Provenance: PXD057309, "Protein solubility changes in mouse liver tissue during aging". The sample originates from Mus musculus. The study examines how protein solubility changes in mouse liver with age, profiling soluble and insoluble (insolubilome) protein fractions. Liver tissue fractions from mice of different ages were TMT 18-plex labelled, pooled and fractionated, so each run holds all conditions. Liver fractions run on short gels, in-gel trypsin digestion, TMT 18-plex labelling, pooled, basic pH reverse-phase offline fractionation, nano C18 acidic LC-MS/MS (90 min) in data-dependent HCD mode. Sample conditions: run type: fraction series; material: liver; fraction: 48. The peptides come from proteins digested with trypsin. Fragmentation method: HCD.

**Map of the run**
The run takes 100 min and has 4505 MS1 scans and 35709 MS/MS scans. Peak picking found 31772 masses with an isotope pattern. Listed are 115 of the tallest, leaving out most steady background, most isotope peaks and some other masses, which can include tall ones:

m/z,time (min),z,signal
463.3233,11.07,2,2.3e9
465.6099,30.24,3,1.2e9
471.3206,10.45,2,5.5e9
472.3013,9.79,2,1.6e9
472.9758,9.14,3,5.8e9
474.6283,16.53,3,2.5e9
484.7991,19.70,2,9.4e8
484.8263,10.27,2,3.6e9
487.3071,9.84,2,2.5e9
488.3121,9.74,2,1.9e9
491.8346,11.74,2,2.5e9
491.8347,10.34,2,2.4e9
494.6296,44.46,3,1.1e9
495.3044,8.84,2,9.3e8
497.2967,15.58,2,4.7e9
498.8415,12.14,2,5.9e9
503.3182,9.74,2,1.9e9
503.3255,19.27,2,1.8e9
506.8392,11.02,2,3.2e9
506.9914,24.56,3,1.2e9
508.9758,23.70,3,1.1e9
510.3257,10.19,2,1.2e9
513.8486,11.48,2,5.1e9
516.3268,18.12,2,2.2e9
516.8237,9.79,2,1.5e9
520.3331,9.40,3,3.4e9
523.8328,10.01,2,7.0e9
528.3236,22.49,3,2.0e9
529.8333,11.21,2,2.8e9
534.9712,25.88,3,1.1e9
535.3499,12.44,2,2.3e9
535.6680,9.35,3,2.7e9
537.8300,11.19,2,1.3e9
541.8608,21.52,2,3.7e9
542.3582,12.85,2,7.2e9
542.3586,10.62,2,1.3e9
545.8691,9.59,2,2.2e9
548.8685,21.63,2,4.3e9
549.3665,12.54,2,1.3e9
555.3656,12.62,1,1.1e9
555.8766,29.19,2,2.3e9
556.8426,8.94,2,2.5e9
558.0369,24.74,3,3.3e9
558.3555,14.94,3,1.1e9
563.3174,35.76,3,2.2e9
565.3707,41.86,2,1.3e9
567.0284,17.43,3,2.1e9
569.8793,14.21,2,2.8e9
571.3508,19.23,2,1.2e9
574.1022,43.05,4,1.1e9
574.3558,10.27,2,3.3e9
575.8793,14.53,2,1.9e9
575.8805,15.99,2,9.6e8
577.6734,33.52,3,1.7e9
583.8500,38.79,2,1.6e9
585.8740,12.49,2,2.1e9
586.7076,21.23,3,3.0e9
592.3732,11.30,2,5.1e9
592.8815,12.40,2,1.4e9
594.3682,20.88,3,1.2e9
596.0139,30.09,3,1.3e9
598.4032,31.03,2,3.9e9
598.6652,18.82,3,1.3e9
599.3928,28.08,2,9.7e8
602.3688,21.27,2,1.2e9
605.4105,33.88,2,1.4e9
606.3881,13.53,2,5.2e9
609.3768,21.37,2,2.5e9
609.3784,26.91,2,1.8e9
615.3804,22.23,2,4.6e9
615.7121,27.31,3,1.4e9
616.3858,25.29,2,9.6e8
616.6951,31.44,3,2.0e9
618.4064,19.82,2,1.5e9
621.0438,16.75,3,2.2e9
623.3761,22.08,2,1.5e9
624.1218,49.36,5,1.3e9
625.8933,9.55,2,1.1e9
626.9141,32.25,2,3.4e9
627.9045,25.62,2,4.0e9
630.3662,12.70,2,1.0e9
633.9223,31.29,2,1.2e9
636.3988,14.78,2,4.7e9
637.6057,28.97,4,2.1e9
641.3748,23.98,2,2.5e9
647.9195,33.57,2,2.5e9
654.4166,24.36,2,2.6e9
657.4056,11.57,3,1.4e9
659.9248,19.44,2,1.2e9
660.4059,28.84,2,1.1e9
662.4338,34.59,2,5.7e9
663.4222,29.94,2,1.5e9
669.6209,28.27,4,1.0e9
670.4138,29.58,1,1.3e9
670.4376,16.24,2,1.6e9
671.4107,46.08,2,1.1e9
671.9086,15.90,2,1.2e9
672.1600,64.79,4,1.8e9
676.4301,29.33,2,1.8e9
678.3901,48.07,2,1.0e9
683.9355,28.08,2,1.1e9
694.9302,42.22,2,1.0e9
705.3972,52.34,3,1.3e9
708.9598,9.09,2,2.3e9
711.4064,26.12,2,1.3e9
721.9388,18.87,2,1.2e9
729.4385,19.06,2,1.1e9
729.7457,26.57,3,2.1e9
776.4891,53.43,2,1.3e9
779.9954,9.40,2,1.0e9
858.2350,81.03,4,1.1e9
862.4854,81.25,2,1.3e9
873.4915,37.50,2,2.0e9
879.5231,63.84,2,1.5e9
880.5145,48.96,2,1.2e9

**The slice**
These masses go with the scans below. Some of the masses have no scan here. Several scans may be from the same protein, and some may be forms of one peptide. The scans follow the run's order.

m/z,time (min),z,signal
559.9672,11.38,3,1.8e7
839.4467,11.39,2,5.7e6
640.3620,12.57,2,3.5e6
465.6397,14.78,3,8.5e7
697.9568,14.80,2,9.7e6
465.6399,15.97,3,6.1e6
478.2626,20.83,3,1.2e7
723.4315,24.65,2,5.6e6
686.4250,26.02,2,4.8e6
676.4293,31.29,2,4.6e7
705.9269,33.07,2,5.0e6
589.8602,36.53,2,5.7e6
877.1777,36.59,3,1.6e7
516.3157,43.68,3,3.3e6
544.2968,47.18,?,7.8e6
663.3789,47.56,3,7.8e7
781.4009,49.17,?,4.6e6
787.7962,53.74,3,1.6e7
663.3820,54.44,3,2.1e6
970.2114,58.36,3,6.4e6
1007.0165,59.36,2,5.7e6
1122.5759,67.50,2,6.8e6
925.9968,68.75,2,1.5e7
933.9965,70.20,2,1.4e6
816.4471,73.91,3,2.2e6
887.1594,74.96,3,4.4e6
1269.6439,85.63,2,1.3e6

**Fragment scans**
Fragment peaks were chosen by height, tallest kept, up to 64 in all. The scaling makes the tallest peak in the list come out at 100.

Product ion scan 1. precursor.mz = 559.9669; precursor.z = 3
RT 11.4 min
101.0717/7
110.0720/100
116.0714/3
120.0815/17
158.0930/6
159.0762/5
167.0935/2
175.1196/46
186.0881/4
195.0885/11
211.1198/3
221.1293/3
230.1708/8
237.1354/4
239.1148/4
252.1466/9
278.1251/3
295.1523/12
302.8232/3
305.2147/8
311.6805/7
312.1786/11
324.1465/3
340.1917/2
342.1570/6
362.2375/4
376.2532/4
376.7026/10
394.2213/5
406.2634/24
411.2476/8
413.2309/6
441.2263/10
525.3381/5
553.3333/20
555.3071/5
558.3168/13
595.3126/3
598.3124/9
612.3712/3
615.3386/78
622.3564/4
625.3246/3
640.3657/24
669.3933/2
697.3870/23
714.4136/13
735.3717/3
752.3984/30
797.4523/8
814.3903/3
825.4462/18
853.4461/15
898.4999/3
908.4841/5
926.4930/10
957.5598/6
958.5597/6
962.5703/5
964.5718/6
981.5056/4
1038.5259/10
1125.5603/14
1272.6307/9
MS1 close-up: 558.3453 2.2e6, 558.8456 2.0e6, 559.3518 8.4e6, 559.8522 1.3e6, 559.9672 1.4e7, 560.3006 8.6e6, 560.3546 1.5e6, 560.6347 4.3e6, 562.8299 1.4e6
Peak identities: 110.0720 [Imm-H], 615.3386 [y5], 175.1196 [y1], 752.3984 [y6], 406.2634 [b1], 640.3657 [b3], 697.3870 [b4], 553.3333 [b2], 825.4462 [b5], 120.0815 [Imm-F], 853.4461 [y7], 1125.5603 [y10], 558.3168 [y4], 295.1523 [y2-NH3], 312.1786 [y2], 195.0885 [int. HG], 376.7026 [y6^2], 926.4930 [b6], 1038.5259 [y9], 441.2263 [int. HGFV], 598.3124 [y5-NH3], 1272.6307 [y11], 411.2476 [y3], 797.4523 [a5], 305.2147 [whole tag], 101.0717 [Imm-Q], 158.0930 [y1-NH3], 342.1570 [int. HGF], 525.3381 [a2], 908.4841 [b6-H2O], 394.2213 [y3-NH3], 186.0881 [int. GQ], 622.3564 [b3-H2O], 981.5056 [y8], 239.1148 [int. TH], 237.1354 [int. VH], 898.4999 [a6], 612.3712 [a3], 211.1198 [int. TH-CO], 735.3717 [y6-NH3], 625.3246 [b9-H2O^2], 167.0935 [int. HG-CO], 669.3933 [a4]
Rank 1: [TMTpro]-TFSGQTHGFVHR [0.99]

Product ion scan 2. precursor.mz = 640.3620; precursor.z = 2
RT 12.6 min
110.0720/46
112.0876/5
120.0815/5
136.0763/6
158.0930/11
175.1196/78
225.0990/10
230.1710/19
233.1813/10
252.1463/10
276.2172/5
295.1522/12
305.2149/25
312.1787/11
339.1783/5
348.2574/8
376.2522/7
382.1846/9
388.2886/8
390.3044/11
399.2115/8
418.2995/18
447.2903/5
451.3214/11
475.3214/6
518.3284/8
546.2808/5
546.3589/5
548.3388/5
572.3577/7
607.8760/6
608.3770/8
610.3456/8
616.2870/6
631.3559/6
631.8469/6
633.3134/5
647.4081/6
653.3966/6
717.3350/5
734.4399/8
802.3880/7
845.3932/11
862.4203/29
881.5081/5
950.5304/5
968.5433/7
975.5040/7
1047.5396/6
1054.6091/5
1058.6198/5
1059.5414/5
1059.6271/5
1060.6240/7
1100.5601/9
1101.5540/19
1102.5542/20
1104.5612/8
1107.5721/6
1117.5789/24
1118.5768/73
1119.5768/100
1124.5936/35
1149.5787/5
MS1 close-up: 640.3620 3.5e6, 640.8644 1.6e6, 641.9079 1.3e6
Peak identities: 175.1196 [y1], 110.0720 [Imm-H], 862.4203 [y8], 305.2149 [whole tag], 418.2995 [b1], 295.1522 [y2-NH3], 158.0930 [y1-NH3], 845.3932 [y8-NH3], 390.3044 [a1], 312.1787 [y2], 382.1846 [y3-NH3], 734.4399 [b5], 399.2115 [y3], 968.5433 [b7], 647.4081 [b4], 475.3214 [b2], 631.3559 [precursor-H2O^2], 631.8469 [precursor-NH3^2], 616.2870 [y5-NH3], 881.5081 [b6], 717.3350 [y6-NH3], 546.2808 [y4], 112.0876 [Imm-R-NH3], 950.5304 [b7-H2O], 633.3134 [y5], 546.3589 [b3], 120.0815 [Imm-F]
Rank 1: [TMTpro]-IGATSFSHR [0.99]

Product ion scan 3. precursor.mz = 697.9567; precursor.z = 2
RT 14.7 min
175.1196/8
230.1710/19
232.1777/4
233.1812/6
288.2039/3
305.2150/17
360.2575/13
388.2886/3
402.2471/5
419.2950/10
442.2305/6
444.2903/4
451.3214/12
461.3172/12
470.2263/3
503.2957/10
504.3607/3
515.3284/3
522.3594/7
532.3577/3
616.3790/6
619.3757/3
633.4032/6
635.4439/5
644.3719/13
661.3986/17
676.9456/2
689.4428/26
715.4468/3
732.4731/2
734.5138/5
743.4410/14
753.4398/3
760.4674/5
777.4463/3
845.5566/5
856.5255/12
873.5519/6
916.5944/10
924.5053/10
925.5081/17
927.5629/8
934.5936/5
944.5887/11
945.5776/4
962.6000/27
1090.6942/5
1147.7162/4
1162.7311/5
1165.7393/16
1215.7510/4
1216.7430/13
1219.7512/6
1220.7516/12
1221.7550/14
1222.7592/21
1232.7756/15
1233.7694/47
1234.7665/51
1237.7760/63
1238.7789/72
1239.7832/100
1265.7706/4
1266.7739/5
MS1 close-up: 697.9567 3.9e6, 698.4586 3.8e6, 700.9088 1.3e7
Peak identities: 689.4428 [precursor-NH3^2], 305.2150 [whole tag], 661.3986 [b3], 743.4410 [b4-NH3], 644.3719 [b3-NH3], 856.5255 [b5-NH3], 451.3214 [y1], 461.3172 [b1], 944.5887 [b6], 916.5944 [a6], 927.5629 [b6-NH3], 522.3594 [y2], 873.5519 [b5], 633.4032 [a3], 934.5936 [y6], 635.4439 [y3], 734.5138 [y4], 845.5566 [a5], 760.4674 [b4], 504.3607 [a2], 515.3284 [b2-NH3], 532.3577 [b2], 732.4731 [a4]
Rank 1: [TMTpro]-RAEVLAK[TMTpro] [0.90]; alternatively [TMTpro]-RAEVIAK[TMTpro] [0.05]
These differ only by I and L, which have the same mass.

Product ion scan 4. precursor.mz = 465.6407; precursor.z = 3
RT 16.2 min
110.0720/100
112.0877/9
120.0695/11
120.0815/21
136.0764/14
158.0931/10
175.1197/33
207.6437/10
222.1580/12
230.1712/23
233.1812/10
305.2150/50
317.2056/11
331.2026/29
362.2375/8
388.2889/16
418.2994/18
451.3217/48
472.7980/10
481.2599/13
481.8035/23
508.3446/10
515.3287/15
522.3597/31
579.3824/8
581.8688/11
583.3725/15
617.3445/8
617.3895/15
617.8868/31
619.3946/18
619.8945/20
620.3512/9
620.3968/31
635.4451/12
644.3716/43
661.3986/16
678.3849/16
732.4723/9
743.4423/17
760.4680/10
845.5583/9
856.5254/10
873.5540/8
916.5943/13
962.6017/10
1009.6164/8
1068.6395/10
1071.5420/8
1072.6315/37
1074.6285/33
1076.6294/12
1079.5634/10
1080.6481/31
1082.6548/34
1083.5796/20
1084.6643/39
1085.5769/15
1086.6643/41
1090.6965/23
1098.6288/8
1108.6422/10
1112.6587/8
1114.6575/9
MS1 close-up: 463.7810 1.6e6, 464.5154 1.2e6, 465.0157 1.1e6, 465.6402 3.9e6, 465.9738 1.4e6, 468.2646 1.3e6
Same neutral mass as scan 3, at another charge. The peaks in common include that scan's b3, b4, b5, y1, y2 and y3.
Peak identities: 305.2150 [whole tag], 451.3217 [y1], 644.3716 [b3-NH3], 522.3597 [y2], 331.2026 [b3^2], 743.4423 [b4-NH3], 661.3986 [b3], 515.3287 [b2-NH3], 635.4451 [y3], 472.7980 [b6^2], 856.5254 [b5-NH3], 760.4680 [b4], 112.0877 [Imm-R-NH3], 732.4723 [a4], 845.5583 [a5], 873.5540 [b5]
Rank 1: [TMTpro]-RAEVLAK[TMTpro] [0.90]; alternatively [TMTpro]-RAEVIAK[TMTpro] [0.05]
These differ only by I and L, which have the same mass.

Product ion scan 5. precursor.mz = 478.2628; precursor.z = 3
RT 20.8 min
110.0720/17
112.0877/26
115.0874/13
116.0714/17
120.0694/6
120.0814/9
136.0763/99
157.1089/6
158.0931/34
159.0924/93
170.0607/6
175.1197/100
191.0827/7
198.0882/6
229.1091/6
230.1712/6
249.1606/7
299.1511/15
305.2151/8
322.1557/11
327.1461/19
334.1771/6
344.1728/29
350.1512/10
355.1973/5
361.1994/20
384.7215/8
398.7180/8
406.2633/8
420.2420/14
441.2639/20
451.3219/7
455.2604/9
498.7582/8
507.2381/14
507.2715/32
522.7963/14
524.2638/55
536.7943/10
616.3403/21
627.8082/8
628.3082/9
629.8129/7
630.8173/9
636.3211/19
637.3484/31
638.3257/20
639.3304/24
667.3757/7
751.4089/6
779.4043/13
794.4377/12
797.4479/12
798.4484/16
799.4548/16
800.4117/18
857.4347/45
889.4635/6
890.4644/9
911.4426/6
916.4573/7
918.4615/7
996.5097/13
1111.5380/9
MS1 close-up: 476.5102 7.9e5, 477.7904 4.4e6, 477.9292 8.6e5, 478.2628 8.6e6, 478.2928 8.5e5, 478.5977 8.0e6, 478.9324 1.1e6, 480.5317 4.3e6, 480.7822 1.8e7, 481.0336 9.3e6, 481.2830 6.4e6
Peak identities: 175.1197 [y1], 136.0763 [Imm-Y], 159.0924 [Imm-W], 524.2638 [y3], 857.4347 [y6], 158.0931 [y1-NH3], 507.2715 [y7^2], 637.3484 [y4], 344.1728 [y2-NH3], 112.0877 [Imm-R-NH3], 616.3403 [b3-NH3], 361.1994 [y2], 800.4117 [y5], 420.2420 [b1], 507.2381 [y3-NH3], 996.5097 [y7-NH3], 779.4043 [b4-NH3], 322.1557 [int. YW-CO], 350.1512 [int. YW], 536.7943 [b6^2], 455.2604 [b5^2], 498.7582 [y7-NH3^2], 398.7180 [b4^2], 305.2151 [whole tag], 334.1771 [int. GYI], 157.1089 [y1-H2O]
Rank 1: [TMTpro]-DRGYIYWR [0.99]

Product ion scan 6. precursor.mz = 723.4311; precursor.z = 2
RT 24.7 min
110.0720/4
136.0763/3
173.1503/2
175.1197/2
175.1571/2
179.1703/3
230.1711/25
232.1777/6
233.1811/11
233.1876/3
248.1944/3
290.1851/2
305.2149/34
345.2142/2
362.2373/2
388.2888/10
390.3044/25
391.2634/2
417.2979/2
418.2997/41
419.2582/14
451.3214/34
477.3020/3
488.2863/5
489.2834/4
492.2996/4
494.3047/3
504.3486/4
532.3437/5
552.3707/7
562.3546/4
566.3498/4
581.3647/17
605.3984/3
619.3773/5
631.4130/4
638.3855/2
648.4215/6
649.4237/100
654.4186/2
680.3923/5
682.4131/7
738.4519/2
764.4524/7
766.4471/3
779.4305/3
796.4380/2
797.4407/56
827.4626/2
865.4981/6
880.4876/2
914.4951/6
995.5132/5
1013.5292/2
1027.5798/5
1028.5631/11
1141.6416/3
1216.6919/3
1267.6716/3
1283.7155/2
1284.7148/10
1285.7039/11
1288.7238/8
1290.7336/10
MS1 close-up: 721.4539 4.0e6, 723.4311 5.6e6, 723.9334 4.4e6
Peak identities: 649.4237 [y3], 797.4407 [b4], 418.2997 [b1], 451.3214 [y1], 305.2149 [whole tag], 390.3044 [a1], 581.3647 [b2], 1028.5631 [y6], 764.4524 [y4], 682.4131 [b3], 552.3707 [y2], 865.4981 [y5], 631.4130 [y3-H2O], 779.4305 [b4-H2O], 136.0763 [Imm-Y], 654.4186 [a3]
Rank 1: [TMTpro]-IYTDPTK[TMTpro] [0.99]
Probably co-isolated: [TMTpro]-NISFNDK[TMTpro]/2 at m/z 723.42, with 532.3437 [b2], 566.3498 [y2], 619.3773 [b3], 680.3923 [y3], 766.4471 [b4], 827.4626 [y4], 880.4876 [b5], 914.4951 [y5], 995.5132 [b6], 1027.5798 [y6]

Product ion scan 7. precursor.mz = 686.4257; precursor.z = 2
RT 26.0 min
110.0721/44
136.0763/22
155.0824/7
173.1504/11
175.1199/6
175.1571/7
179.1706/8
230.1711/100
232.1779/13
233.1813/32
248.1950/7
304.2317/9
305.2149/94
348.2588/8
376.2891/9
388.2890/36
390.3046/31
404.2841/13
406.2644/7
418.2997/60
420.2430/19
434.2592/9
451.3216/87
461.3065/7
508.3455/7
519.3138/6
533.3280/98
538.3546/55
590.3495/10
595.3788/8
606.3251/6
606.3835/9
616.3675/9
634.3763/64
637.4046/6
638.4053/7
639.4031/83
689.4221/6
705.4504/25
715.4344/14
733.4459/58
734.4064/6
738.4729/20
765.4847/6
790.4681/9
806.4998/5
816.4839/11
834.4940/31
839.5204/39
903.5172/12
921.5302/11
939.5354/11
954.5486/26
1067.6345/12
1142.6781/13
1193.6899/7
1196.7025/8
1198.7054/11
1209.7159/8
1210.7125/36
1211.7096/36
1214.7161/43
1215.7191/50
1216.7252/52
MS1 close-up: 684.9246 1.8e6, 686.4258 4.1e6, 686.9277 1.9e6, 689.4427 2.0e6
Peak identities: 533.3280 [b2], 305.2149 [whole tag], 451.3216 [y1], 639.4031 [y3], 634.3763 [b3], 418.2997 [b1], 733.4459 [b4], 538.3546 [y2], 839.5204 [y5], 390.3046 [a1], 834.4940 [b5], 954.5486 [y6], 705.4504 [a4], 738.4729 [y4], 715.4344 [b4-H2O], 903.5172 [b6-H2O], 921.5302 [b6], 816.4839 [b5-H2O], 606.3835 [a3], 616.3675 [b3-H2O], 806.4998 [a5]
Rank 1: [TMTpro]-LDTVTSK[TMTpro] [0.99]

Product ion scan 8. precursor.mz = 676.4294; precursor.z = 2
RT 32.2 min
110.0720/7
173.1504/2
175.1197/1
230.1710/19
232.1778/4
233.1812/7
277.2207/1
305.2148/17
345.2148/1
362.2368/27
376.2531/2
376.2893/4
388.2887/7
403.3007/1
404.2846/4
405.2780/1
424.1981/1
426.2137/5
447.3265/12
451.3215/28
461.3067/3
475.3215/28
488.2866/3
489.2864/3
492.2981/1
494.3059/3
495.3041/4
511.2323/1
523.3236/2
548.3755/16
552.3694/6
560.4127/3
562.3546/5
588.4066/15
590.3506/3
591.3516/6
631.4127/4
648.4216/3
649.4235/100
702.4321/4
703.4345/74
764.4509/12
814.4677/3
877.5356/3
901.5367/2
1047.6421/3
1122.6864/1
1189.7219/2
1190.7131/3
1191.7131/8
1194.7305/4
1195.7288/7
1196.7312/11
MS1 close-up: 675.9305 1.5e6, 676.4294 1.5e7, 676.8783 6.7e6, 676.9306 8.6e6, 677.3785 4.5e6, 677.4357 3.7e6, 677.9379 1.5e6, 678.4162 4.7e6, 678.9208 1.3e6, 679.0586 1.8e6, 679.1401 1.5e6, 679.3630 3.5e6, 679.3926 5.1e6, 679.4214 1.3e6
Peak identities: 649.4235 [y3], 703.4345 [b4], 475.3215 [b2], 451.3215 [y1], 362.2368 [b1], 305.2148 [whole tag], 588.4066 [b3], 447.3265 [a2], 764.4509 [y4], 552.3694 [y2], 631.4127 [y3-H2O], 877.5356 [y5], 560.4127 [a3], 901.5367 [b6]
Rank 1: [TMTpro]-GIIDPTK[TMTpro] [0.50]; alternatively [TMTpro]-GLLDPTK[TMTpro] [0.50]
These differ only by I and L, which have the same mass.

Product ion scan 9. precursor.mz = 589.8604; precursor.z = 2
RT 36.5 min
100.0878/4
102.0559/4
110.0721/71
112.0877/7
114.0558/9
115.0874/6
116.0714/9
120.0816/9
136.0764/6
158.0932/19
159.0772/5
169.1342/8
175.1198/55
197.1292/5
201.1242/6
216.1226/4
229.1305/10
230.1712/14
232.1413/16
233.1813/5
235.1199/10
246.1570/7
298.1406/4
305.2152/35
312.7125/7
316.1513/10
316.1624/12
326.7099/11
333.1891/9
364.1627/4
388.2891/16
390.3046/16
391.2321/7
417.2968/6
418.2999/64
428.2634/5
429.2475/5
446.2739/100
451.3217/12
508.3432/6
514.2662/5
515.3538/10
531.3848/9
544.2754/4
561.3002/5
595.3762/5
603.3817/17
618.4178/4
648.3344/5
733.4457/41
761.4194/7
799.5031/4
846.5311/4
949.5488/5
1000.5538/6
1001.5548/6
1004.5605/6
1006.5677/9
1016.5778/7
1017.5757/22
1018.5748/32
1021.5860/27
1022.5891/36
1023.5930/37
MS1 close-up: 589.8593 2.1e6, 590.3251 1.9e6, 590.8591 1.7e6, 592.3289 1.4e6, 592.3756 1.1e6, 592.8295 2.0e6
Peak identities: 446.2739 [y4], 418.2999 [b1], 175.1198 [y1], 733.4457 [b4], 305.2152 [whole tag], 158.0932 [y1-NH3], 390.3046 [a1], 316.1624 [y3-NH3], 316.1513 [int. LSD], 229.1305 [y2-NH3], 531.3848 [b2], 333.1891 [y3], 112.0877 [Imm-R-NH3], 761.4194 [y7], 246.1570 [y2], 201.1242 [int. LS], 159.0772 [int. SA], 561.3002 [y5], 428.2634 [y4-H2O], 648.3344 [y6], 429.2475 [y4-NH3], 846.5311 [b5], 618.4178 [b3], 298.1406 [int. LSD-H2O], 544.2754 [y5-NH3]
Rank 1: [TMTpro]-LLSDISAR [0.99]

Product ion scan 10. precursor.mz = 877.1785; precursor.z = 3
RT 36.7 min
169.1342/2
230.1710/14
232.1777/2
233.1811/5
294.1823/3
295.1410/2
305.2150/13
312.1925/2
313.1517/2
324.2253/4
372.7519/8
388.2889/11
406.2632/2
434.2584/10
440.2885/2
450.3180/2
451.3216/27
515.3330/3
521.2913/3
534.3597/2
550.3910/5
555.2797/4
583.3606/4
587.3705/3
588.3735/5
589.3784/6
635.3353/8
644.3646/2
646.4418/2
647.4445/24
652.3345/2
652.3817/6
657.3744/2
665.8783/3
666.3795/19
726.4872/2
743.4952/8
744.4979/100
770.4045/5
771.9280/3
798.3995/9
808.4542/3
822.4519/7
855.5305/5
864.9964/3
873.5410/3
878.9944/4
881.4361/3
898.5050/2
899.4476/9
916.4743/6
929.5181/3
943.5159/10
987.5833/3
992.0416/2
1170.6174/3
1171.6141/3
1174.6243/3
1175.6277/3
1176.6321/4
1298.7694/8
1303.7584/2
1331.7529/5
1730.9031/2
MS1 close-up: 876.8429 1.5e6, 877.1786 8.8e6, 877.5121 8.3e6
Peak identities: 744.4979 [y4], 451.3216 [y1], 647.4445 [y3], 666.3795 [b6^2], 305.2150 [whole tag], 943.5159 [b12^2], 434.2584 [b1], 899.4476 [b5], 798.3995 [b4], 372.7519 [y4^2], 635.3353 [b3], 1298.7694 [y10], 822.4519 [b10^2], 855.5305 [y5-H2O], 1331.7529 [b6], 550.3910 [y2], 770.4045 [a4], 878.9944 [b11^2], 555.2797 [int. PGGTLE], 324.2253 [y3^2], 521.2913 [b2], 294.1823 [int. PPV], 881.4361 [b5-H2O], 873.5410 [y5], 771.9280 [b9^2], 406.2632 [a1], 313.1517 [int. PGGT], 657.3744 [b6-H2O^2], 992.0416 [b13^2], 726.4872 [y4-H2O], 534.3597 [int. TK[TMTpro]], 1303.7584 [a6]
Rank 1: [TMTpro]-ESNYTK[TMTpro]PGGTLEPPVK[TMTpro] [0.99]

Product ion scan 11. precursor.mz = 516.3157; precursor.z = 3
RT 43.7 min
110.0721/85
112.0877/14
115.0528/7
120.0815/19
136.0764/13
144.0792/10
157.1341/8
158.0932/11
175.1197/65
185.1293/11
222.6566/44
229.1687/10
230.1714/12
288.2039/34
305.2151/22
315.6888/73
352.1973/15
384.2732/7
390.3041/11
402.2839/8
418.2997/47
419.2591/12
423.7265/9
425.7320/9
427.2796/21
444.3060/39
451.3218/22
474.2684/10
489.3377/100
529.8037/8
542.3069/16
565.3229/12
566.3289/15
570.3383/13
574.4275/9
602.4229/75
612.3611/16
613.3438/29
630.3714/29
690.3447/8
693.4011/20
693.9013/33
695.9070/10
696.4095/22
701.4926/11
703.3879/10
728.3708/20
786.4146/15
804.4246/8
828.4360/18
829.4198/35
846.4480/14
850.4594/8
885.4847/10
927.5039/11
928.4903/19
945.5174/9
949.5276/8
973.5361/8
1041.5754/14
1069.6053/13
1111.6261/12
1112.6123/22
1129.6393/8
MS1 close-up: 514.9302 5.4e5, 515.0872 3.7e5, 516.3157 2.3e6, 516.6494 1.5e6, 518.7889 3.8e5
Peak identities: 489.3377 [b2], 602.4229 [b3], 315.6888 [y5^2], 175.1197 [y1], 418.2997 [b1], 222.6566 [y3^2], 444.3060 [y3], 829.4198 [y7-NH3], 288.2039 [y2], 613.3438 [y5-NH3], 630.3714 [y5], 305.2151 [whole tag], 1112.6123 [y10-NH3], 427.2796 [y3-NH3], 728.3708 [y6-NH3], 928.4903 [y8-NH3], 828.4360 [y7-H2O], 612.3611 [y5-H2O], 542.3069 [y4-NH3], 846.4480 [y7], 1041.5754 [y9-NH3], 112.0877 [Imm-R-NH3], 1111.6261 [y10-H2O], 565.3229 [y10^2], 185.1293 [int. AL], 390.3041 [a1], 701.4926 [b4], 927.5039 [y8-H2O], 158.0932 [y1-NH3], 423.7265 [y7^2], 574.4275 [a3], 945.5174 [y8], 1129.6393 [y10], 529.8037 [y9^2], 157.1341 [int. AL-CO]
Rank 1: [TMTpro]-LALVTDADRLR [0.99]

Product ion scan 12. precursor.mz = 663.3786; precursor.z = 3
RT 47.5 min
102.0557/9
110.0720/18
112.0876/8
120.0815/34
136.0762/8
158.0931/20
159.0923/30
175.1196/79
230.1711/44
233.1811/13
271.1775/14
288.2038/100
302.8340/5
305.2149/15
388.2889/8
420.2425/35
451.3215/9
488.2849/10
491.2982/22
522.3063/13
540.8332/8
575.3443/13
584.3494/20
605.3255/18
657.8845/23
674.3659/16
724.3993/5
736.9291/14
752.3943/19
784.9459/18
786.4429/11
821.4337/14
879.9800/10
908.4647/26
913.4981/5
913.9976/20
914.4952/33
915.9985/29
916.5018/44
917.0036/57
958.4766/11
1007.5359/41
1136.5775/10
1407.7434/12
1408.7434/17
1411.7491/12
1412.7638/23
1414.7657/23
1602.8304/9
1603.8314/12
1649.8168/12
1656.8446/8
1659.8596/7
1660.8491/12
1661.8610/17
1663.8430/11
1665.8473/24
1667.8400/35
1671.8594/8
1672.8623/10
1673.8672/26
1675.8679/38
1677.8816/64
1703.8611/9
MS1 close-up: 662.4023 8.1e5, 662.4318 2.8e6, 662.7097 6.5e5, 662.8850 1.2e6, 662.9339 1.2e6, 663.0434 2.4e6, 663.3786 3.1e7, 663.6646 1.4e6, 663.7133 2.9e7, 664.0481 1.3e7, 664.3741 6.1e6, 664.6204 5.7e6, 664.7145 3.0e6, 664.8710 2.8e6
Peak identities: 288.2038 [y2], 175.1196 [y1], 1007.5359 [y8], 420.2425 [b1], 120.0815 [Imm-F], 159.0923 [Imm-W], 908.4647 [y7], 657.8845 [b6^2], 491.2982 [b3^2], 584.3494 [b5^2], 158.0931 [y1-NH3], 784.9459 [y10^2], 674.3659 [y5], 305.2149 [whole tag], 271.1775 [y2-NH3], 821.4337 [y6], 575.3443 [b5-H2O^2], 786.4429 [b8^2], 1136.5775 [y9], 488.2849 [y4], 102.0557 [Imm-E], 540.8332 [b4^2], 112.0876 [Imm-R-NH3]
Rank 1: [TMTpro]-DK[TMTpro]EVSFWAELR [0.99]
Probably co-isolated: [TMTpro]-NGEFFMSPHDFVTR/3 at m/z 663.33, with 522.3063 [y4], 605.3255 [b3], 752.3943 [b4], 958.4766 [y8]

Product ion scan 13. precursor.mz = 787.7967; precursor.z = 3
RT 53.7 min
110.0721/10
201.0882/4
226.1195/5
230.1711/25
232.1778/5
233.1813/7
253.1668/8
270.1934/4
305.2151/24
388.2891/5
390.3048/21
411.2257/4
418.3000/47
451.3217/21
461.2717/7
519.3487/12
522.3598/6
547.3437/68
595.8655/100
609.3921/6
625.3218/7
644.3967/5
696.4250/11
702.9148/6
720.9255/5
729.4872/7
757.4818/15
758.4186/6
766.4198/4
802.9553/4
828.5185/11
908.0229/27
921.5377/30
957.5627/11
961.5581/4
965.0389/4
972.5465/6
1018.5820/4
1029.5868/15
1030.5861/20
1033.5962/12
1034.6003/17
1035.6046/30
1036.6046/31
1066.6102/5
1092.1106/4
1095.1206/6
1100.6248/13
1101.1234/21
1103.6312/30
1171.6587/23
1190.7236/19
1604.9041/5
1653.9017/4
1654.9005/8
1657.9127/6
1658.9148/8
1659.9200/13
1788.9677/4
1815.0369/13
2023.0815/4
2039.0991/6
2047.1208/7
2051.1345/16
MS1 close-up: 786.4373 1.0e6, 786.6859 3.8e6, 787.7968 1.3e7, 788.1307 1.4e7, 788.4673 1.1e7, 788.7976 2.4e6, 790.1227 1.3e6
Peak identities: 595.8655 [y8^2], 547.3437 [b2], 418.3000 [b1], 921.5377 [y6], 908.0229 [y14^2], 305.2151 [whole tag], 1171.6587 [b8], 451.3217 [y1], 390.3048 [a1], 1190.7236 [y8], 757.4818 [b4], 1815.0369 [y14], 519.3487 [a2], 957.5627 [b6], 828.5185 [b5], 696.4250 [y4], 253.1668 [y2-NH3^2], 461.2717 [y6^2], 729.4872 [a4], 625.3218 [int. PLAEVD], 609.3921 [y3], 522.3598 [y2], 972.5465 [y15^2], 702.9148 [y10^2], 226.1195 [int. PQ], 720.9255 [b10^2], 644.3967 [b3], 1604.9041 [y12], 411.2257 [int. EPLA], 270.1934 [int. LR], 802.9553 [y12^2], 201.0882 [int. AE]
Rank 1: [TMTpro]-LEPLAEVDLRPQSSAK[TMTpro] [0.99]

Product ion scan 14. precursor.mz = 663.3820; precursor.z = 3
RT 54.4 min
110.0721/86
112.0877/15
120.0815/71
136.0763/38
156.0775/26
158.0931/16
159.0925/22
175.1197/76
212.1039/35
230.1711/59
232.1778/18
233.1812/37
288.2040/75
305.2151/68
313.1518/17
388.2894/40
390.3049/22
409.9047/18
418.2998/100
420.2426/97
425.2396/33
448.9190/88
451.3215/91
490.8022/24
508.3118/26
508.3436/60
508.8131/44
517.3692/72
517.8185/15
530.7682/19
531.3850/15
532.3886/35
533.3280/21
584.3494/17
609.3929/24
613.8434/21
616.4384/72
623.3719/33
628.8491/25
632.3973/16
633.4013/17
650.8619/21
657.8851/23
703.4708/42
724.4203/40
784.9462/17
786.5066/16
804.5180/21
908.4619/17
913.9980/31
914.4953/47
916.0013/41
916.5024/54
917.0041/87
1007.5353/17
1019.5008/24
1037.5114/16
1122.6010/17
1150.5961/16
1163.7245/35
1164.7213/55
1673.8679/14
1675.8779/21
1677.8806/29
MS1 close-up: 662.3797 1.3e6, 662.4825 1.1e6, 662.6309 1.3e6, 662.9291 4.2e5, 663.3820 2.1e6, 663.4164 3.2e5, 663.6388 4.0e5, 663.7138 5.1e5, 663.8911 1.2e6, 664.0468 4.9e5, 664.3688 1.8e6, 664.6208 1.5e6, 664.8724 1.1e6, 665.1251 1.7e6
The same precursor as scan 12, but 7 min later. Recurring here: scan 12's b1, b5^2, b6^2, y1, y2, y7, y8 and y10^2.
Peak identities: 420.2426 [b1], 175.1197 [y1], 288.2040 [y2], 120.0815 [Imm-F], 305.2151 [whole tag], 657.8851 [b6^2], 159.0925 [Imm-W], 908.4619 [y7], 784.9462 [y10^2], 1007.5353 [y8], 584.3494 [b5^2], 158.0931 [y1-NH3], 112.0877 [Imm-R-NH3]
Rank 1: [TMTpro]-DK[TMTpro]EVSFWAELR [0.99]

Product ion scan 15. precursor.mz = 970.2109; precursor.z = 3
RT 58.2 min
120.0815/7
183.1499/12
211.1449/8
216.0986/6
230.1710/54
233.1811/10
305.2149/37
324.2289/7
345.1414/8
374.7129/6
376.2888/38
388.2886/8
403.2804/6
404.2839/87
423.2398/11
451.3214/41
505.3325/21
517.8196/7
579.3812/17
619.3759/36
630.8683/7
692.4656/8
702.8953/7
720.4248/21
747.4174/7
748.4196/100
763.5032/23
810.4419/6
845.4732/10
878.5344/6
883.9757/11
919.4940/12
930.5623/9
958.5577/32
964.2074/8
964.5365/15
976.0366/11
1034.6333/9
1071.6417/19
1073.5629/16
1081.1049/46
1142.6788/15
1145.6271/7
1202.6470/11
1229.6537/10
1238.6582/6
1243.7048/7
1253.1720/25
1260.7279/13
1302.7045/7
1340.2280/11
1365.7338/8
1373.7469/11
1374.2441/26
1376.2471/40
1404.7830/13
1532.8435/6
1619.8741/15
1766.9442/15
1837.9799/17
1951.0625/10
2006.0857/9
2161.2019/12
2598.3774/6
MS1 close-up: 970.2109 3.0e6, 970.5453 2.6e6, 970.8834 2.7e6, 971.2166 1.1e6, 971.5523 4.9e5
Peak identities: 748.4196 [b4], 404.2839 [b1], 1081.1049 [y17^2], 451.3214 [y1], 376.2888 [a1], 305.2149 [whole tag], 619.3759 [b3], 958.5577 [b6], 1253.1720 [y20^2], 763.5032 [y4], 505.3325 [b2], 720.4248 [a4], 1071.6417 [b7], 1837.9799 [y14], 579.3812 [y2], 1073.5629 [b17^2], 1766.9442 [y13], 1142.6788 [b8], 1619.8741 [y12], 964.5365 [precursor-NH3^3], 1404.7830 [y10], 1260.7279 [y8], 919.4940 [y14^2], 183.1499 [int. PI-CO], 2161.2019 [y17], 883.9757 [y13^2], 976.0366 [y15^2], 1202.6470 [y19^2], 1951.0625 [y15], 845.4732 [b5], 1229.6537 [b20^2], 930.5623 [a6], 1034.6333 [y6], 211.1449 [int. PI], 692.4656 [y3], 345.1414 [int. TNE], 964.2074 [precursor-H2O^3], 1145.6271 [y18^2], 324.2289 [int. PIL], 120.0815 [Imm-F], 517.8196 [y6^2], 630.8683 [y8^2], 1243.7048 [y8-NH3], 702.8953 [y10^2], 1532.8435 [y11], 216.0986 [int. TN], 878.5344 [y5], 810.4419 [y12^2]
Rank 1: [TMTpro]-VTNEPILAFSQGSPERDALQK[TMTpro] [0.99]

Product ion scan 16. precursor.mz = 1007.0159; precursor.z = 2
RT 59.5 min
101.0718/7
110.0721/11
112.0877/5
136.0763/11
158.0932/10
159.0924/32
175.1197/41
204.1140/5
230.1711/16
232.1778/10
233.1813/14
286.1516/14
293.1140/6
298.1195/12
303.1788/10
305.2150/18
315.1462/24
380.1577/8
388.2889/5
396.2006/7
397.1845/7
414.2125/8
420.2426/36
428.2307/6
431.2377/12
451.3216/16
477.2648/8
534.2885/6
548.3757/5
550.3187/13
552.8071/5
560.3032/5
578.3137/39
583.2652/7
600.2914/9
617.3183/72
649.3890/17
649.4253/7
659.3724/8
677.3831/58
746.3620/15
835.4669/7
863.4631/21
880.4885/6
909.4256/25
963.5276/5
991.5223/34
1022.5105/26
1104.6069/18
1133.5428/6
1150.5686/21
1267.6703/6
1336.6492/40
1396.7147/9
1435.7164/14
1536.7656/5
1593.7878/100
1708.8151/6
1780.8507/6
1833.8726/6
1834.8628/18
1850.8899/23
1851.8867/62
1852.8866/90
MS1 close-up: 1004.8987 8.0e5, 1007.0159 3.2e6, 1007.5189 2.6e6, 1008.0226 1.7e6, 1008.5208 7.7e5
Peak identities: 1593.7878 [y12], 617.3183 [y4], 677.3831 [b4], 175.1197 [y1], 1336.6492 [y9], 578.3137 [b3], 420.2426 [b1], 991.5223 [b6], 159.0924 [Imm-W], 1022.5105 [y7], 909.4256 [y6], 315.1462 [int. WQ], 1150.5686 [y8], 863.4631 [b5], 305.2150 [whole tag], 1104.6069 [b7], 649.3890 [a4], 746.3620 [y5], 1435.7164 [y10], 286.1516 [y2-NH3], 550.3187 [a3], 431.2377 [y3], 136.0763 [Imm-Y], 303.1788 [y2], 158.0932 [y1-NH3], 600.2914 [y4-NH3], 1396.7147 [b9], 477.2648 [b2], 414.2125 [y3-NH3], 659.3724 [b4-H2O], 835.4669 [a5], 101.0718 [Imm-Q], 1267.6703 [b8], 1133.5428 [y8-NH3], 293.1140 [int. YE], 428.2307 [int. WQL], 963.5276 [a6], 1536.7656 [y11], 112.0877 [Imm-R-NH3], 560.3032 [b3-H2O]
Rank 1: [TMTpro]-DGTVWQLYEWQQR [0.99]

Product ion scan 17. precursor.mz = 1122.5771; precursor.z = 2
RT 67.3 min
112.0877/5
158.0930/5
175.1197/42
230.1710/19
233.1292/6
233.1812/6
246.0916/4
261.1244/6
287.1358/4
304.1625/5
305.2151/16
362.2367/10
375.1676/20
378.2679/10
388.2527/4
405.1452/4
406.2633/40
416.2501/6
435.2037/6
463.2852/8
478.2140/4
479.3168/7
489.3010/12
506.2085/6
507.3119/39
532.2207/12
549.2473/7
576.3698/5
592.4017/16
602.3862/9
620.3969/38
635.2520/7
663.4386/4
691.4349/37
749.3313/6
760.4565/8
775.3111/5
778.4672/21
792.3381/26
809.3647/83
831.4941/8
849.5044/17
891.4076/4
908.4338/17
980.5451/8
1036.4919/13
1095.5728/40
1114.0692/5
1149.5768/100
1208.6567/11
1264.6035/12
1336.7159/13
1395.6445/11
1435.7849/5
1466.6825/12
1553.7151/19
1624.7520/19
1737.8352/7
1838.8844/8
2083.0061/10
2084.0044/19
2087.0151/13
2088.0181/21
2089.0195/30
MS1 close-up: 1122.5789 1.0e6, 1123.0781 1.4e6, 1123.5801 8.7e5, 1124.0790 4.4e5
Peak identities: 1149.5768 [y9], 809.3647 [y6], 175.1197 [y1], 1095.5728 [b8], 406.2633 [b1], 507.3119 [b2], 620.3969 [b3], 691.4349 [b4], 792.3381 [y6-NH3], 778.4672 [b5], 375.1676 [int. PYN], 1553.7151 [y13], 1624.7520 [y14], 849.5044 [b6], 908.4338 [y7], 305.2151 [whole tag], 592.4017 [a3], 1036.4919 [y8], 1336.7159 [b10], 532.2207 [y4-NH3], 1264.6035 [y10], 489.3010 [b2-H2O], 1466.6825 [y12], 1395.6445 [y11], 1208.6567 [b9], 378.2679 [a1], 602.3862 [b3-H2O], 1838.8844 [y16], 760.4565 [b5-H2O], 980.5451 [b7], 831.4941 [b6-H2O], 549.2473 [y4], 479.3168 [a2], 635.2520 [int. PYNME], 1737.8352 [y15], 435.2037 [y3], 233.1292 [int. PY-CO], 506.2085 [int. PYNM], 261.1244 [int. PY], 1114.0692 [precursor-NH3^2], 1435.7849 [b11], 304.1625 [y2], 158.0930 [y1-NH3], 112.0877 [Imm-R-NH3], 891.4076 [y7-NH3], 663.4386 [a4], 405.1452 [int. SAMD], 246.0916 [int. NM], 287.1358 [y2-NH3]
Rank 1: [TMTpro]-TTLASAMDIQVPYNMER [0.99]

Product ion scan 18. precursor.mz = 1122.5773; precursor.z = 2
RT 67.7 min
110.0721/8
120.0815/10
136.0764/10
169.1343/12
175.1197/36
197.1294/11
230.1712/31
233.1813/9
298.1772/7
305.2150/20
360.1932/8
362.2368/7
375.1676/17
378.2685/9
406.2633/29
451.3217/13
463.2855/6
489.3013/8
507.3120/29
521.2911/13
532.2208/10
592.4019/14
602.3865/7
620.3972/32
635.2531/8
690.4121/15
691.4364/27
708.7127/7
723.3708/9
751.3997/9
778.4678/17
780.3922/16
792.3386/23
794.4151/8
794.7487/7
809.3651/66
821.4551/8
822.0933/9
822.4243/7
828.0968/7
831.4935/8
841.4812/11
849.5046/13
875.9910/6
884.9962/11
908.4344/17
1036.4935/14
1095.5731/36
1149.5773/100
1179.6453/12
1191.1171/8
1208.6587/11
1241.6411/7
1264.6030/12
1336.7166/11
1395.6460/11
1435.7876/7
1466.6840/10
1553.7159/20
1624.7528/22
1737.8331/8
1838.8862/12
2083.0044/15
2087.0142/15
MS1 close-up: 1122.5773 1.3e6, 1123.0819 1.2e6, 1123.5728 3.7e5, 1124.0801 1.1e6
The same precursor as scan 17 and at about the same time. Shared peaks include scan 17's y9, y10, y11, y12, y13, y14, y15 and y16.
Peak identities: 1149.5773 [y9], 809.3651 [y6], 1095.5731 [b8], 175.1197 [y1], 620.3972 [b3], 507.3120 [b2], 406.2633 [b1], 691.4364 [b4], 792.3386 [y6-NH3], 1624.7528 [y14], 1553.7159 [y13], 305.2150 [whole tag], 375.1676 [int. PYN], 778.4678 [b5], 908.4344 [y7], 1036.4935 [y8], 592.4019 [a3], 849.5046 [b6], 169.1343 [int. VP-CO], 1838.8862 [y16], 1264.6030 [y10], 197.1294 [int. VP], 1208.6587 [b9], 1395.6460 [y11], 1336.7166 [b10], 136.0764 [Imm-Y], 532.2208 [y4-NH3], 1466.6840 [y12], 378.2685 [a1], 635.2531 [int. PYNME], 1737.8331 [y15], 360.1932 [int. VPY], 489.3013 [b2-H2O], 831.4935 [b6-H2O], 602.3865 [b3-H2O], 1435.7876 [b11]
Rank 1: [TMTpro]-TTLASAMDIQVPYNMER [0.99]

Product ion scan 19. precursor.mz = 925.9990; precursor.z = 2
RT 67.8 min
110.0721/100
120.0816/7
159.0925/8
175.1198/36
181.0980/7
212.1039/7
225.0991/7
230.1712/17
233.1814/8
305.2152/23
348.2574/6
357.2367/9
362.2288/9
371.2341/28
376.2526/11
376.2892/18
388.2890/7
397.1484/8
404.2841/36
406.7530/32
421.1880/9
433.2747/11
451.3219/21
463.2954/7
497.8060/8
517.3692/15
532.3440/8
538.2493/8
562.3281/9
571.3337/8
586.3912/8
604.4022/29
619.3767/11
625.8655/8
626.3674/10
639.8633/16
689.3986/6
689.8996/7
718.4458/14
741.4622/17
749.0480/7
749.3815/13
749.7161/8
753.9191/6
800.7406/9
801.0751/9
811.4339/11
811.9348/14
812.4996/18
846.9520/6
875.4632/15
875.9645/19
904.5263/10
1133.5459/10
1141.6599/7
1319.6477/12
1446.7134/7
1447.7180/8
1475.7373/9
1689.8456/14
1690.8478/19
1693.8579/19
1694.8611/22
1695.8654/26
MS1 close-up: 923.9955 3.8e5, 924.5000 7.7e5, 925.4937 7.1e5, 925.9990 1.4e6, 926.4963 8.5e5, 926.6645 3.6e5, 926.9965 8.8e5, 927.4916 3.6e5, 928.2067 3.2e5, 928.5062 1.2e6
Peak identities: 175.1198 [y1], 305.2152 [whole tag], 718.4458 [b5], 1319.6477 [y11], 376.2526 [b1], 619.3767 [b4], 433.2747 [b2], 1133.5459 [y9], 904.5263 [b6], 421.1880 [y3], 1475.7373 [y13], 159.0925 [Imm-W], 532.3440 [b3], 348.2574 [a1]
Rank 1: [TMTpro]-AGVSVWVQAVEMDR [0.99]

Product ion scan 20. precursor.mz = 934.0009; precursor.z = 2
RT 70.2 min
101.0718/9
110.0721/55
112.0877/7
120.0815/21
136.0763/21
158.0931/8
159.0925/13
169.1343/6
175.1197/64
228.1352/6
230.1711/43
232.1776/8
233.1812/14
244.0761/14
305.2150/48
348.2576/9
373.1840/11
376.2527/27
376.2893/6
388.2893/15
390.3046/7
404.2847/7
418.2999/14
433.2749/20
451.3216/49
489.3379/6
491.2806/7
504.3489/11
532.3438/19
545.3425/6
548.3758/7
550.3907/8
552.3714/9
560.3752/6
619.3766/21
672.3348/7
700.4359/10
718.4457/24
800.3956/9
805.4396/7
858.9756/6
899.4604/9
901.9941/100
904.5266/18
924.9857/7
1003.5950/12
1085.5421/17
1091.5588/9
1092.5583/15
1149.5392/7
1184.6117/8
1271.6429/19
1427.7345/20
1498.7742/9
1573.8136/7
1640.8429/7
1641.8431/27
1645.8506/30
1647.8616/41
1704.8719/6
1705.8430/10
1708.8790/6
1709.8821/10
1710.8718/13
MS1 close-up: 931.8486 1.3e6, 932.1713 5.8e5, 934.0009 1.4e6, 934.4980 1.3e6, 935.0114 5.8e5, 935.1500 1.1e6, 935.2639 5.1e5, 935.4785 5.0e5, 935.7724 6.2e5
Relative to scan 19, the neutral mass is about 16.00 Da heavier. Recurring here: that scan's b1, b2, b3, b4, b5, b6 and y1. Moved by the same mass: that scan's y9 to 1149.5392.
Peak identities: 901.9941 [precursor-CH4SO^2], 175.1197 [y1], 305.2150 [whole tag], 376.2527 [b1], 718.4457 [b5], 619.3766 [b4], 433.2749 [b2], 1427.7345 [y13-CH4SO], 532.3438 [b3], 1271.6429 [y11-CH4SO], 904.5266 [b6], 1085.5421 [y9-CH4SO], 159.0925 [Imm-W], 1003.5950 [b7], 504.3489 [a3], 373.1840 [y3-CH4SO], 700.4359 [b5-H2O], 800.3956 [y7-CH4SO], 101.0718 [Imm-Q], 899.4604 [y8-CH4SO], 348.2576 [a1], 1184.6117 [y10-CH4SO], 158.0931 [y1-NH3], 672.3348 [y6-CH4SO], 924.9857 [precursor-H2O^2], 112.0877 [Imm-R-NH3], 1149.5392 [y9]
Rank 1: [TMTpro]-AGVSVWVQAVEM[Oxidation]DR [0.90]

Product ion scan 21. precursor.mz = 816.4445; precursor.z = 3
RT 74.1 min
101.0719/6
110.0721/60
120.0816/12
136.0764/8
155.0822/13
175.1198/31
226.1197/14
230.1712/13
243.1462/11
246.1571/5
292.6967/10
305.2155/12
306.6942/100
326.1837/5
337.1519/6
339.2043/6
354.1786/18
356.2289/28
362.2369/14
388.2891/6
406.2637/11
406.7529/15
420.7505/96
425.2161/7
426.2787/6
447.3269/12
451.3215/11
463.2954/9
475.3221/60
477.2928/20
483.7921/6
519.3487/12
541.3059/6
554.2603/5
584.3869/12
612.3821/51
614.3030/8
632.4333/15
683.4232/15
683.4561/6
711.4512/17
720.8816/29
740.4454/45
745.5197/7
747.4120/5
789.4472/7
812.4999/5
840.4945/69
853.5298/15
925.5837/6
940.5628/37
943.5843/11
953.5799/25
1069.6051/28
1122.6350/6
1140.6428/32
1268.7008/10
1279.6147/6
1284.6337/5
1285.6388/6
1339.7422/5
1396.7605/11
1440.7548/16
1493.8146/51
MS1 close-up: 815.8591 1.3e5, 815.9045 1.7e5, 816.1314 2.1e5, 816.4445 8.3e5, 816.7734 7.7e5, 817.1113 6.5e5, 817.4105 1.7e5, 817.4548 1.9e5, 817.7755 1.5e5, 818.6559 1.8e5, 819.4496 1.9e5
Peak identities: 175.1198 [y1], 720.8816 [y9^2], 1440.7548 [y9], 632.4333 [b3], 120.0816 [Imm-F], 519.3487 [b2], 305.2155 [whole tag], 406.2637 [b1], 943.5843 [b6-CH4SO], 745.5197 [b4], 426.2787 [y4^2], 541.3059 [y6^2], 483.7921 [y5^2]
Rank 1: [TMTpro]-TIILM[Oxidation]DPFDDDLMK[TMTpro]R [0.90]

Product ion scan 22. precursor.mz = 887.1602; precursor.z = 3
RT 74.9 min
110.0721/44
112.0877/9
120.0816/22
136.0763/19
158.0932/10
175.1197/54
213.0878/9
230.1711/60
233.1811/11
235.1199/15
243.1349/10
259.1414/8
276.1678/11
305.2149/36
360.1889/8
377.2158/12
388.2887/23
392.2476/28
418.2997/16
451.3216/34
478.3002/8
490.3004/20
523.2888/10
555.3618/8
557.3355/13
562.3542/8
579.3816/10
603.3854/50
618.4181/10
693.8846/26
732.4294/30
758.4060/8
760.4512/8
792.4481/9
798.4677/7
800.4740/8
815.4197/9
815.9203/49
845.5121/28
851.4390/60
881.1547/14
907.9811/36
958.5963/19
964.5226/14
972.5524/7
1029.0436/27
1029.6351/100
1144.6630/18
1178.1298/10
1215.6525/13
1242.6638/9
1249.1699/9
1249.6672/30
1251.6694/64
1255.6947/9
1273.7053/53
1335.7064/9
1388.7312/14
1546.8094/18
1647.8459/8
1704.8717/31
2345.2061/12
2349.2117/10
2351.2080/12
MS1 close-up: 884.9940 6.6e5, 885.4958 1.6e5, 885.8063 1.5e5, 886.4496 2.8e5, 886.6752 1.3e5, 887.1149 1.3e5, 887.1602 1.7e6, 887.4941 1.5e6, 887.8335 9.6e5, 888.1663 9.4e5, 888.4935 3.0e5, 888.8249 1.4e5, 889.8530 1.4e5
Peak identities: 1029.6351 [y9], 851.4390 [b11^2], 175.1197 [y1], 1273.7053 [y11], 603.3854 [y5], 815.9203 [b10^2], 305.2149 [whole tag], 907.9811 [b12^2], 1704.8717 [y16], 732.4294 [y6], 845.5121 [y7], 392.2476 [b1], 1029.0436 [b14^2], 693.8846 [b8^2], 490.3004 [y4], 958.5963 [y8], 1546.8094 [y14], 1144.6630 [y10], 964.5226 [b13^2], 1388.7312 [y12], 881.1547 [precursor-H2O^3], 557.3355 [b5^2], 377.2158 [y3], 276.1678 [y2], 243.1349 [int. IE], 523.2888 [b2], 158.0932 [y1-NH3], 112.0877 [Imm-R-NH3], 1255.6947 [y11-H2O], 815.4197 [y15-H2O^2], 758.4060 [b9^2], 1647.8459 [y15], 360.1889 [y3-NH3], 259.1414 [y2-NH3], 478.3002 [b3^2]
Rank 1: [TMTpro]-SMK[TMTpro]GTGTDEDALIEILTTR [0.99]

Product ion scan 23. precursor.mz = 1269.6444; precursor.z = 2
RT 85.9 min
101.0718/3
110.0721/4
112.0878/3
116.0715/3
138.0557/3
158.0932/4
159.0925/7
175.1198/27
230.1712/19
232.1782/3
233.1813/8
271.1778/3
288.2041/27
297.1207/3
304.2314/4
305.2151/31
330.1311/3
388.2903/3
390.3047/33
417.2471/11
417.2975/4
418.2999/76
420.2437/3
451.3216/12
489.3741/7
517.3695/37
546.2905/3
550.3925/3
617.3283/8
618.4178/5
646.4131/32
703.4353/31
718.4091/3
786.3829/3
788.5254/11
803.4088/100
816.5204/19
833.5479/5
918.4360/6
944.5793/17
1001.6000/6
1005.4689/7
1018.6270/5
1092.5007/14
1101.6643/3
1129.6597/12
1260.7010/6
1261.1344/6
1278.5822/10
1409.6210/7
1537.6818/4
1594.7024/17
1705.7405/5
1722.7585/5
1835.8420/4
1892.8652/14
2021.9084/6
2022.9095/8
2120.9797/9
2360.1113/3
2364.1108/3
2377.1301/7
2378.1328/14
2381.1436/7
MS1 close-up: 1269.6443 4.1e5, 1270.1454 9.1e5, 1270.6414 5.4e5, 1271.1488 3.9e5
Peak identities: 803.4088 [y6], 418.2999 [b1], 517.3695 [b2], 390.3047 [a1], 646.4131 [b3], 703.4353 [b4], 305.2151 [whole tag], 175.1198 [y1], 288.2041 [y2], 816.5204 [b5], 944.5793 [b6], 1594.7024 [y13], 1892.8652 [y16], 1092.5007 [y9], 1129.6597 [b8], 417.2471 [y3], 788.5254 [a5], 1278.5822 [y10], 2120.9797 [y18], 617.3283 [y5], 2022.9095 [y17 iso1], 159.0925 [Imm-W], 489.3741 [a2], 1005.4689 [y8], 1409.6210 [y11], 1260.7010 [b9], 918.4360 [y7], 2021.9084 [y17], 1261.1344 [precursor-NH3^2], 1001.6000 [b7], 618.4178 [a3], 1722.7585 [y14], 1705.7405 [y14-NH3], 158.0932 [y1-NH3], 1835.8420 [y15], 1537.6818 [y12], 546.2905 [y4], 786.3829 [y6-NH3], 271.1778 [y2-NH3], 330.1311 [int. AEE], 1101.6643 [a8], 112.0878 [Imm-R-NH3], 101.0718 [Imm-Q]
Rank 1: [TMTpro]-LVEGLQGQMWSSDWAEELR [0.99]

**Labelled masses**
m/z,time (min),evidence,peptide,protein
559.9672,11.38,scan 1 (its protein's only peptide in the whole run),[TMTpro]-TFSGQTHGFVHR,Cmbl (rests on one peptide)
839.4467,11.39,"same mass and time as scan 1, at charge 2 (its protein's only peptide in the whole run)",[TMTpro]-TFSGQTHGFVHR,Cmbl (rests on one peptide)
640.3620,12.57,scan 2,[TMTpro]-IGATSFSHR,Lmo7
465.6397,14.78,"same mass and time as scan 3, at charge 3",[TMTpro]-RAEVLAK[TMTpro],Aldh4a1 (or a close relative)
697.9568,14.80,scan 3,[TMTpro]-RAEVLAK[TMTpro],Aldh4a1 (or a close relative)
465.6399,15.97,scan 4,[TMTpro]-RAEVLAK[TMTpro],Aldh4a1 (or a close relative)
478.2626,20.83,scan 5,[TMTpro]-DRGYIYWR,Ap2b1 (or a close relative)
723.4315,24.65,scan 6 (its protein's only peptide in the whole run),[TMTpro]-IYTDPTK[TMTpro],Gtf3c5 (rests on one peptide)
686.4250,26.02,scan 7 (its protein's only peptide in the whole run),[TMTpro]-LDTVTSK[TMTpro],Rad50 (rests on one peptide)
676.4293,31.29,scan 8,[TMTpro]-GIIDPTK[TMTpro] (I or L uncertain),Hspd1 (or a close relative)
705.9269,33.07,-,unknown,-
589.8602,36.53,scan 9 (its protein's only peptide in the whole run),[TMTpro]-LLSDISAR,Atg4a (rests on one peptide)
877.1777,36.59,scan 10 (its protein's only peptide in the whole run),[TMTpro]-ESNYTK[TMTpro]PGGTLEPPVK[TMTpro],Nit1 (rests on one peptide)
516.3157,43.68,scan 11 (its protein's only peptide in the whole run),[TMTpro]-LALVTDADRLR,Tmem63b (rests on one peptide)
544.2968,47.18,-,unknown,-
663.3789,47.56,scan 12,[TMTpro]-DK[TMTpro]EVSFWAELR,Ces1d
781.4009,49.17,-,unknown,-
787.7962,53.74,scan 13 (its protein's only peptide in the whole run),[TMTpro]-LEPLAEVDLRPQSSAK[TMTpro],Tbcel (rests on one peptide)
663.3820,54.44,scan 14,[TMTpro]-DK[TMTpro]EVSFWAELR,Ces1d
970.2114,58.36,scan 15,[TMTpro]-VTNEPILAFSQGSPERDALQK[TMTpro],Aldh4a1
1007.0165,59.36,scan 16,[TMTpro]-DGTVWQLYEWQQR,Plekha7 (or a close relative)
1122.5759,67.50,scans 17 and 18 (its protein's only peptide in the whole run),[TMTpro]-TTLASAMDIQVPYNMER,Thnsl2 (rests on one peptide)
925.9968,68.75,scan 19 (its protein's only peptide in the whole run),[TMTpro]-AGVSVWVQAVEMDR,Stard10 (rests on one peptide)
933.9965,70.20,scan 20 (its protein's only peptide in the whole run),[TMTpro]-AGVSVWVQAVEM[Oxidation]DR,Stard10 (rests on one peptide)
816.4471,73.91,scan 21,[TMTpro]-TIILM[Oxidation]DPFDDDLMK[TMTpro]R,Acsl5
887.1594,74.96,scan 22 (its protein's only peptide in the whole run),[TMTpro]-SMK[TMTpro]GTGTDEDALIEILTTR,Anxa3 (rests on one peptide)
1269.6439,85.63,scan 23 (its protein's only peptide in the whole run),[TMTpro]-LVEGLQGQMWSSDWAEELR,Ilvbl (rests on one peptide)

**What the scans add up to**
- Scans 3, 4 and 15: 2 peptides of Delta-1-pyrroline-5-carboxylate dehydrogenase, mitochondrial (Aldh4a1, Q8CHT0). These scans cover residues 31-51 and 139-145 of its 562 residues. 1 of the peptides could also come from a close relative.